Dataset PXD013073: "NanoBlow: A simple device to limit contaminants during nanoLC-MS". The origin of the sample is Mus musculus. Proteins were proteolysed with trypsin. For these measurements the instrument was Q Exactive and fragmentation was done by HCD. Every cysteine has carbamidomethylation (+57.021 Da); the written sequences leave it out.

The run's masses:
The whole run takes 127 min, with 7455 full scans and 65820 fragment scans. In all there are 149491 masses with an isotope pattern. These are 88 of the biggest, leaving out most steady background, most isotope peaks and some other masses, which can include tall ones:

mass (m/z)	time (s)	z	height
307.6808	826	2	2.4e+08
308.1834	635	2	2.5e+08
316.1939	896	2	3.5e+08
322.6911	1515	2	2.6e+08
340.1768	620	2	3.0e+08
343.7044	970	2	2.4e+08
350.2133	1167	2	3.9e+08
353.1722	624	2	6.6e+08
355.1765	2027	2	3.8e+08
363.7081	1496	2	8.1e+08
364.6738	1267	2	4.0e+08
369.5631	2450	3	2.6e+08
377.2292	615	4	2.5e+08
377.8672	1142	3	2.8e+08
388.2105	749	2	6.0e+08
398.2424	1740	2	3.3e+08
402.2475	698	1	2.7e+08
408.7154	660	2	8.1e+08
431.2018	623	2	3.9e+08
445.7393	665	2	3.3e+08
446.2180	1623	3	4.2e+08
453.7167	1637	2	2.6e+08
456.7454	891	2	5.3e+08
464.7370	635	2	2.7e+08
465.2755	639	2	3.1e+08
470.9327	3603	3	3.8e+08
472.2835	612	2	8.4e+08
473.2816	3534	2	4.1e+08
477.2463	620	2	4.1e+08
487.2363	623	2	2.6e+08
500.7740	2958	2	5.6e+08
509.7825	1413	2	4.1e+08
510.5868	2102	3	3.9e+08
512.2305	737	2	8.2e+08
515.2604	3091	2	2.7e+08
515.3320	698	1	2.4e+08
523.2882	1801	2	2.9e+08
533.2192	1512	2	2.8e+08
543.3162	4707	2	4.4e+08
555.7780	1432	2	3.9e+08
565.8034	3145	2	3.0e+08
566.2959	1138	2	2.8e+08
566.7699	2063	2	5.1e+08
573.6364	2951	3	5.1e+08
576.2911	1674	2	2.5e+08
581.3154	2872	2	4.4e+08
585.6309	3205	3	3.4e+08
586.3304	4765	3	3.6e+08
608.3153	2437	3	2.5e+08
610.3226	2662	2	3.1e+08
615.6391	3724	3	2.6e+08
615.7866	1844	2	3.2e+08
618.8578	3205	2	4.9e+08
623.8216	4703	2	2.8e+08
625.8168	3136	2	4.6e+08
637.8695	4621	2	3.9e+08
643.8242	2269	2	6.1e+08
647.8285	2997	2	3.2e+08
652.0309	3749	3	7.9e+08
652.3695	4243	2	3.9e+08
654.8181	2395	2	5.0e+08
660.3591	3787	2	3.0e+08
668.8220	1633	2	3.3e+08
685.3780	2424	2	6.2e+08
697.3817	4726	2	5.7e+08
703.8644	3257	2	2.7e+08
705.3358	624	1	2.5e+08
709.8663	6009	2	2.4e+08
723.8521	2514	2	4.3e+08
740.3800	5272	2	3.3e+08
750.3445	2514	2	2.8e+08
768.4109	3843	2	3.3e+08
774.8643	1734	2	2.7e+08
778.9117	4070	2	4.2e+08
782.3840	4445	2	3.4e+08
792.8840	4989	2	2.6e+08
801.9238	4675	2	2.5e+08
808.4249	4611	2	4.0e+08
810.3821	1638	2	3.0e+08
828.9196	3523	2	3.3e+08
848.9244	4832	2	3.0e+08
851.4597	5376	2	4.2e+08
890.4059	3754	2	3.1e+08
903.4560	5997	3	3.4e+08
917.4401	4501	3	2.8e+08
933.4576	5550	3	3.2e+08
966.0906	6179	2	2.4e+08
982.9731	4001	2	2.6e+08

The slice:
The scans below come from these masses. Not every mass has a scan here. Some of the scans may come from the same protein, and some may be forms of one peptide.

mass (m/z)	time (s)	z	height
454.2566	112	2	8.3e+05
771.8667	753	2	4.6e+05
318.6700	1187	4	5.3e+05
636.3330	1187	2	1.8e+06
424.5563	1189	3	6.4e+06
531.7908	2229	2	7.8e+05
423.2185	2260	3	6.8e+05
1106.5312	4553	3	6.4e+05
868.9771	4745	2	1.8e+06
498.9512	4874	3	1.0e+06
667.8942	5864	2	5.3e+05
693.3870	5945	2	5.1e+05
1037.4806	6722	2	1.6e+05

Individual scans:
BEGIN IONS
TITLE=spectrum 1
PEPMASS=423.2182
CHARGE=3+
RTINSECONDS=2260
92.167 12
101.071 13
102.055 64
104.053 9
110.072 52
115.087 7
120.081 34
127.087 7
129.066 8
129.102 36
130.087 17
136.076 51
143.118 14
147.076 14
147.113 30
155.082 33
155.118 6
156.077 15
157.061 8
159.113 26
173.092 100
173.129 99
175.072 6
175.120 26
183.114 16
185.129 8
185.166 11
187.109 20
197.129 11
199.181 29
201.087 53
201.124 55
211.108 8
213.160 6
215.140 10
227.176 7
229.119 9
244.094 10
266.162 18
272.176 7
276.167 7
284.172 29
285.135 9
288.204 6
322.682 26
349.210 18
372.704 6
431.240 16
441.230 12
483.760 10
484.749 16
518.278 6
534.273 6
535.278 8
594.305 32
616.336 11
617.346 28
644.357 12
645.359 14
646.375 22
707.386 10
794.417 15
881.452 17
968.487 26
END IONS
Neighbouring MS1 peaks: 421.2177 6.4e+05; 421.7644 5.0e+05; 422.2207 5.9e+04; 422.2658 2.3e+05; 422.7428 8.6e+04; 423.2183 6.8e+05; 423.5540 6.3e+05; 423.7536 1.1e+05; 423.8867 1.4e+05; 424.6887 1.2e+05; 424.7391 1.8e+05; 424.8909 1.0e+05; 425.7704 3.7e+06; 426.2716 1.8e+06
Peak annotations:
102.06 Imm-E
110.07 Imm-H
120.08 Imm-F
129.10 y_1-H2O
130.09 y_1-NH3
136.08 Imm-Y
147.11 y_1
173.09 a_2
201.09 b_2
266.16 y_2-H2O
284.17 y_2
431.24 y_3
441.23 y_7^2+
484.75 y_8^2+
594.31 y_4
707.39 y_5
794.42 y_6
881.45 y_7
968.49 y_8
Shortlist:
* AEVSSSIYFHK (confidence 0.99)

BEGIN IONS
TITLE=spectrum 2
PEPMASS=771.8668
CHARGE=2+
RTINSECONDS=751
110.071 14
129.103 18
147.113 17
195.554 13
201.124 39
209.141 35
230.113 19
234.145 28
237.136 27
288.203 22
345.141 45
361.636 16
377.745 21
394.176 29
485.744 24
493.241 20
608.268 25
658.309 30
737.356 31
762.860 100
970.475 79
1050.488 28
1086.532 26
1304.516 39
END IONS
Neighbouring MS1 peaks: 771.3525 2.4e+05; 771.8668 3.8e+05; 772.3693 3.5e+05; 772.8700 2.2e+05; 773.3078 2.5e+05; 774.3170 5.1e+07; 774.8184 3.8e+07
Peak annotations:
110.07 Imm-H
129.10 y_1-H2O
147.11 y_1
201.12 a_2
230.11 internal TQ
234.15 y_2
345.14 internal TQD
394.18 y_3
485.74 y_8^2+
493.24 y_4
608.27 y_5
762.86 precursor-H2O^2+
970.48 y_8
1050.49 b_9
Shortlist:
* EVTQDPHKDVCSK (confidence 0.99)

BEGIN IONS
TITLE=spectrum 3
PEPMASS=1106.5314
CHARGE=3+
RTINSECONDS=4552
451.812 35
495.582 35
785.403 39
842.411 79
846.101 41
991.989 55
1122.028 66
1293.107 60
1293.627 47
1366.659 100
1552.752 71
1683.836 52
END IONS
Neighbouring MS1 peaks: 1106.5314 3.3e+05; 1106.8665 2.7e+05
Peak annotations:
842.41 y_16^2+
991.99 y_19^2+
1122.03 y_21^2+
1293.11 y_24^2+
1366.66 y_25^2+
1683.84 y_16
Shortlist:
* NVGNNSFNDIMEAN[+0.9840]LPSPSPKPTPSSDMTVR (confidence 0.55)

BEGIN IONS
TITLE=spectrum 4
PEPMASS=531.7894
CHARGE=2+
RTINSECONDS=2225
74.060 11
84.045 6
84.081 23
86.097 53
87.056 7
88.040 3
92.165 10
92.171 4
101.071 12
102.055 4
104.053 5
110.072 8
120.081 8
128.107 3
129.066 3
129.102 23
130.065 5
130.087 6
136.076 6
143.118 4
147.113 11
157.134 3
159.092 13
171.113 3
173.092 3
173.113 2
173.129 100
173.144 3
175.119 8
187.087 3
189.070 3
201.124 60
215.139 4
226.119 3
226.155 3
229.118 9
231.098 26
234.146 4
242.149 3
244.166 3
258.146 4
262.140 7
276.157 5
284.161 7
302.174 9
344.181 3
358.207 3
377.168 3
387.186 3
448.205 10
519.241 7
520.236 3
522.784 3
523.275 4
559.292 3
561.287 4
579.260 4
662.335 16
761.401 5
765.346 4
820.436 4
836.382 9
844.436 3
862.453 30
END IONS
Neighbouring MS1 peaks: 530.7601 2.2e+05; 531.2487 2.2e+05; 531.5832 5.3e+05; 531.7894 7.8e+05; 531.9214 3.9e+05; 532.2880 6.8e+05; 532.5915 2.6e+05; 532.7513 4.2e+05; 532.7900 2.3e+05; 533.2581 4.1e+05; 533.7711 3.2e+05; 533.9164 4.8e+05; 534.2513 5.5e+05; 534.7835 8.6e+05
Peak annotations:
74.06 a_1
84.05 Imm-E-H2O
84.08 Imm-K-NH3
86.10 Imm-L/I
88.04 Imm-D
102.06 Imm-E
129.10 y_1-H2O
130.09 y_1-NH3
143.12 internal LG-CO
147.11 y_1
171.11 internal LG
173.13 a_2
201.12 b_2
215.14 internal TL
258.15 y_2-H2O
276.16 y_2
284.16 b_3-H2O
302.17 b_3
387.19 internal TLGD
448.21 y_4
522.78 precursor-H2O^2+
523.28 precursor-NH3^2+
561.29 y_5
662.34 y_6
761.40 y_7
844.44 y_8-H2O
862.45 y_8
Shortlist:
* TVTVTLGDEK (confidence 0.99)

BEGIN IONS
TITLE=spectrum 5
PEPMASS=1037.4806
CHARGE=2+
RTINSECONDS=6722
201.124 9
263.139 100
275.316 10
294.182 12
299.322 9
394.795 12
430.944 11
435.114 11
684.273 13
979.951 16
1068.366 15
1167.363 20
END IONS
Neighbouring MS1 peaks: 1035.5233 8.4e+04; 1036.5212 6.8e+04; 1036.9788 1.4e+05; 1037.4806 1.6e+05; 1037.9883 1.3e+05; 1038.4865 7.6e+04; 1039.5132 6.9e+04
Peak annotations:
263.14 b_2
294.18 y_2
Shortlist:
* VYFSFINDTFPNCSSFK via the M+1 peak (confidence 0.50)

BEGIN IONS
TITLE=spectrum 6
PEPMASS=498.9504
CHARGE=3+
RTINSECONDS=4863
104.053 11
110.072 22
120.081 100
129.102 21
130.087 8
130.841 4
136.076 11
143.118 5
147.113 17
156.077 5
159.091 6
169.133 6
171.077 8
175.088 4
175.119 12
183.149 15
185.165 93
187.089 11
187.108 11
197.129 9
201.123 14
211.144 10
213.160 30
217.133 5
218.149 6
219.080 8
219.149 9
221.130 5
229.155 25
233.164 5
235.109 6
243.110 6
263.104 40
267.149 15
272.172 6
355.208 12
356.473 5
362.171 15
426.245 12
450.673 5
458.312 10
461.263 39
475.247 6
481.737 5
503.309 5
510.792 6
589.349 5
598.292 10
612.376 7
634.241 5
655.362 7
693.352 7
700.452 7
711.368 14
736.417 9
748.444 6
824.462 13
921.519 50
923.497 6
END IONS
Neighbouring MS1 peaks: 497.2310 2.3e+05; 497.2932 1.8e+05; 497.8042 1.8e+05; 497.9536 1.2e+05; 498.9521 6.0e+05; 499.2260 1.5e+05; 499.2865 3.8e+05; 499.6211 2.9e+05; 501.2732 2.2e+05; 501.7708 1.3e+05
Peak annotations:
110.07 Imm-H
120.08 Imm-F
129.10 y_1-H2O
130.09 y_1-NH3
147.11 y_1
169.13 internal VP-CO
183.15 internal PL-CO
185.17 a_2
197.13 internal VP
201.12 y_2-NH3
211.14 internal PL
213.16 b_2
218.15 y_2
235.11 internal FD-CO
263.10 internal FD
355.21 y_3
362.17 internal VFD
461.26 y_8^2+
475.25 b_4
510.79 y_9^2+
598.29 y_5
711.37 y_6
824.46 y_7
921.52 y_8
Shortlist:
* LVFDVPLLNEHAK (confidence 0.99)

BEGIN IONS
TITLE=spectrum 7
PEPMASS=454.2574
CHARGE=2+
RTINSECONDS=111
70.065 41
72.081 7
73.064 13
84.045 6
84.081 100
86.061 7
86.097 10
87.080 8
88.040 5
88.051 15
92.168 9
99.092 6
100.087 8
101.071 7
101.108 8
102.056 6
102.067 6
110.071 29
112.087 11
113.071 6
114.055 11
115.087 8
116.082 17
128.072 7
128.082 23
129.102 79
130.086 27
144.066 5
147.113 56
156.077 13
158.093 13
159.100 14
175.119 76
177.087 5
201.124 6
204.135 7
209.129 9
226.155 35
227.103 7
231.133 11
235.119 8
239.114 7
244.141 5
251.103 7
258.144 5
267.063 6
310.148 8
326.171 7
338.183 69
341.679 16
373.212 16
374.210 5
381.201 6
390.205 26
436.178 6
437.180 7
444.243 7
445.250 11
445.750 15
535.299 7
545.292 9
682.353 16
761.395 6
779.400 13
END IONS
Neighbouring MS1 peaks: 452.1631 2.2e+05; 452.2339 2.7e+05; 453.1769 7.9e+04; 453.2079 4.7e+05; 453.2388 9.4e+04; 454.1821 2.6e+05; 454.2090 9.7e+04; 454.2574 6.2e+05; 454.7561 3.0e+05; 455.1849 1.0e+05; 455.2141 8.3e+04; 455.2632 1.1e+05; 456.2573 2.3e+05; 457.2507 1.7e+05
Peak annotations:
70.07 Imm-P
84.05 Imm-E-H2O
84.08 Imm-K-NH3
101.11 a_1
102.06 Imm-E
110.07 Imm-H
129.10 y_1-H2O
130.09 y_1-NH3
147.11 y_1
209.13 b_2-NH3
226.16 b_2
258.14 y_2-H2O
310.15 internal HTA
341.68 y_6^2+
373.21 y_3
381.20 b_7^2+
390.21 y_7^2+
444.24 y_4
445.25 precursor-H2O^2+
535.30 b_5
545.29 y_5
682.35 y_6
761.40 b_7
779.40 y_7
Shortlist:
* KPHTAPEK (confidence 0.99)

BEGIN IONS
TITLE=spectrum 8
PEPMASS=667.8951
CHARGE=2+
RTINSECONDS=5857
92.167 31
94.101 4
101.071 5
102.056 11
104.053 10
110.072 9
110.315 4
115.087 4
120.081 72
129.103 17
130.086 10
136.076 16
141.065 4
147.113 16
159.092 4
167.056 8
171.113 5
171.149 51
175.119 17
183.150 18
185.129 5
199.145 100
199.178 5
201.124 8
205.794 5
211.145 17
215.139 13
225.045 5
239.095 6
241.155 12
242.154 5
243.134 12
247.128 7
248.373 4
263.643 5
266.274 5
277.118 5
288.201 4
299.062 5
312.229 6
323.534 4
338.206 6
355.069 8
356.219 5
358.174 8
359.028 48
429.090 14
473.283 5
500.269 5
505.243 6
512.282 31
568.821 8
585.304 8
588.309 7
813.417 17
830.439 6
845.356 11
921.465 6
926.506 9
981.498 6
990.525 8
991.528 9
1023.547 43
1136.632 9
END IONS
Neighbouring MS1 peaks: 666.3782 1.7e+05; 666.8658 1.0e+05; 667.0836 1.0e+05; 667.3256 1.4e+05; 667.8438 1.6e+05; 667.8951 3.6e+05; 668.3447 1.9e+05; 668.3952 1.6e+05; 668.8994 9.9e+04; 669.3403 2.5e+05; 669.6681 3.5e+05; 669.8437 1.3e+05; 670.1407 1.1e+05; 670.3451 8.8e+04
Peak annotations:
101.07 Imm-Q
120.08 Imm-F
129.10 y_1-H2O
130.09 y_1-NH3
136.08 Imm-Y
147.11 y_1
171.15 a_2
183.15 internal LP-CO
199.15 b_2
211.15 internal LP
312.23 b_3
512.28 y_8^2+
568.82 y_9^2+
585.30 y_4
813.42 y_6
926.51 y_7
1023.55 y_8
1136.63 y_9
Shortlist:
* VVLPLIDQYFK (confidence 0.99)

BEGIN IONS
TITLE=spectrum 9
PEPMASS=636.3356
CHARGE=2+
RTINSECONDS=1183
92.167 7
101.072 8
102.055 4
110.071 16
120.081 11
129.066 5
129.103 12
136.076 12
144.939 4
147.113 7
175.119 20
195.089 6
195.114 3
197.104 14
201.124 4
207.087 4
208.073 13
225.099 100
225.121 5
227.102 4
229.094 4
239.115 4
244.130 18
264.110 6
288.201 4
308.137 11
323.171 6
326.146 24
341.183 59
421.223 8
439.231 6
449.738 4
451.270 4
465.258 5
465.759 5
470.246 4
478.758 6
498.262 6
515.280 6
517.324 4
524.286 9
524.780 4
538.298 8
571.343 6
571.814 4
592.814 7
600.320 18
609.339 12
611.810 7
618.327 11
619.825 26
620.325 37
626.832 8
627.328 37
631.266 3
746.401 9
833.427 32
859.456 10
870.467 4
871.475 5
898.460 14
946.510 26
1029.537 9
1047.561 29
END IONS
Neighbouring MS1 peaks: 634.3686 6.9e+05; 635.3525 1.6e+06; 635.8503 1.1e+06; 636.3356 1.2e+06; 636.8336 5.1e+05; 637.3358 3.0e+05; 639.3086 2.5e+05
Peak annotations:
110.07 Imm-H
136.08 Imm-Y
175.12 y_1
197.10 a_2
201.12 internal LS
207.09 b_2-H2O
225.10 b_2
239.12 internal HT
288.20 y_2
308.14 b_3-H2O
326.15 b_3
421.22 b_4-H2O
439.23 b_4
451.27 y_3
515.28 y_9-H2O^2+
524.29 y_9^2+
538.30 y_4
592.81 y_10^2+
609.34 y_5
627.33 precursor-H2O^2+
746.40 y_6
833.43 y_7
946.51 y_8
1029.54 y_9-H2O
1047.56 y_9
Shortlist:
* SHTLSHASYLR (confidence 0.99)

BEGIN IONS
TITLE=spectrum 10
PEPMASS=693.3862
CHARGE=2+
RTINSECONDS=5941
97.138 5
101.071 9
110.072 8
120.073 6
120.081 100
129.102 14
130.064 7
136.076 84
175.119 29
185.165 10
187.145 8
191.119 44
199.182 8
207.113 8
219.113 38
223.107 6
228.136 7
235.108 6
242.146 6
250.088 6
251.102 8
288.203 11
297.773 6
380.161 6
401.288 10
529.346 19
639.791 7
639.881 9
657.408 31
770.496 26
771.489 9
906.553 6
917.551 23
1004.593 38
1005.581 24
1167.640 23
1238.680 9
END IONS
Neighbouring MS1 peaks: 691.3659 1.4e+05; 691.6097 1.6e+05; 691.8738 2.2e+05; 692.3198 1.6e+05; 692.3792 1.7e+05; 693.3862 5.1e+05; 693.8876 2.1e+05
Peak annotations:
101.07 Imm-Q
120.08 Imm-F
136.08 Imm-Y
175.12 y_1
191.12 a_2
207.11 internal AY-CO
219.11 b_2
223.11 internal YS-CO
235.11 internal AY
251.10 internal YS
288.20 y_2
401.29 y_3
529.35 y_4
657.41 y_5
770.50 y_6
917.55 y_7
1004.59 y_8
1167.64 y_9
1238.68 y_10
Shortlist:
* FAYSFLQQLIR (confidence 0.99)

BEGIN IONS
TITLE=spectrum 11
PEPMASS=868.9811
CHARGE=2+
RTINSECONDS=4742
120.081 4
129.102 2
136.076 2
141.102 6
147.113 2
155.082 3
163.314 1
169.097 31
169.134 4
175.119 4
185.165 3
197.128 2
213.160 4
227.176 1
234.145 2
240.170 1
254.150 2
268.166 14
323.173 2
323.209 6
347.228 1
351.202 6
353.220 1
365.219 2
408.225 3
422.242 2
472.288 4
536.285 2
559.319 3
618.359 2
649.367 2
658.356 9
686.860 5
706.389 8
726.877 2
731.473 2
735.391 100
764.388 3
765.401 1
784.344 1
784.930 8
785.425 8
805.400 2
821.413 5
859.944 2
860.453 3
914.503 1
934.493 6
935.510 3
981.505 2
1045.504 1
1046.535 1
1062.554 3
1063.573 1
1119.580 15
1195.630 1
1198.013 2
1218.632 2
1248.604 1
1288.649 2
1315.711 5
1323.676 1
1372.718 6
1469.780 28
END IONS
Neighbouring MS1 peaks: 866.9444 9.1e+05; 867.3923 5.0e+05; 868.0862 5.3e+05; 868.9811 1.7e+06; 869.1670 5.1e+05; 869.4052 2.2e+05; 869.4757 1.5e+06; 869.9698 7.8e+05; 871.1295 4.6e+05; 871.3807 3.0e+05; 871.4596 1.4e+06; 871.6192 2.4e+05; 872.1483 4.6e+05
Peak annotations:
120.08 Imm-F
141.10 a_2
155.08 internal PG
169.10 b_2
169.13 internal VP-CO
175.12 y_1
197.13 internal VP
240.17 a_3
254.15 internal VPG
268.17 b_3
351.20 internal VPGP
365.22 b_4
408.23 internal PGPVG
422.24 b_5
472.29 y_4
536.29 internal PGPVGQ
559.32 y_5
618.36 b_7
658.36 y_12^2+
686.86 y_13^2+
706.39 y_6
726.88 y_14-NH3^2+
735.39 y_14^2+
784.93 y_15^2+
785.43 b_9-H2O
821.41 y_7
860.45 precursor-NH3^2+
934.49 y_8
1062.55 y_9
1119.58 y_10
1218.63 y_11
1248.60 b_13-NH3
1315.71 y_12
1372.72 y_13
1469.78 y_14
Shortlist:
* PAVPGPVGQLDFSPVTR (confidence 0.99)

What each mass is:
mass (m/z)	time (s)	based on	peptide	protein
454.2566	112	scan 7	KPHTAPEK	Ank2
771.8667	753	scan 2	EVTQDPHKDVCSK	Ank2
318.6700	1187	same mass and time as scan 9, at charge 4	SHTLSHASYLR	Ank2
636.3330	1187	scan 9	SHTLSHASYLR	Ank2
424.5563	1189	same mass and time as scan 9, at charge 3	SHTLSHASYLR	Ank2
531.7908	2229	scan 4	TVTVTLGDEK	Ryr2
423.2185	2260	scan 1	AEVSSSIYFHK	Gpr37l1
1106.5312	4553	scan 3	NVGNNSFNDIMEAN[+0.9840]LPSPSPKPTPSSDMTVR (uncertain)	Asap1, if the peptide is right
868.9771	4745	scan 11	PAVPGPVGQLDFSPVTR	Ank2
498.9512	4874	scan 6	LVFDVPLLNEHAK	Ryr2
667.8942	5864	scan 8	VVLPLIDQYFK	Ryr2
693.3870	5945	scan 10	FAYSFLQQLIR	Ryr2
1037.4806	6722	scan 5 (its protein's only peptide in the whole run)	VYFSFINDTFPNCSSFK via the M+1 peak (uncertain)	Ret, if the peptide is right (rests on one peptide)

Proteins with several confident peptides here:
- Scans 2, 7, 9 and 11: 4 peptides of Ankyrin-2 (Ank2, Q8C8R3). These scans cover residues 907-917, 1620-1627, 2273-2285 and 3200-3216 of its 3898 residues.
- Scans 4, 6, 8 and 10: 4 peptides of Ryanodine receptor 2 (Ryr2, E9Q401). These scans cover residues 1464-1473, 2591-2603, 2920-2930 and 2965-2975 of its 4966 residues.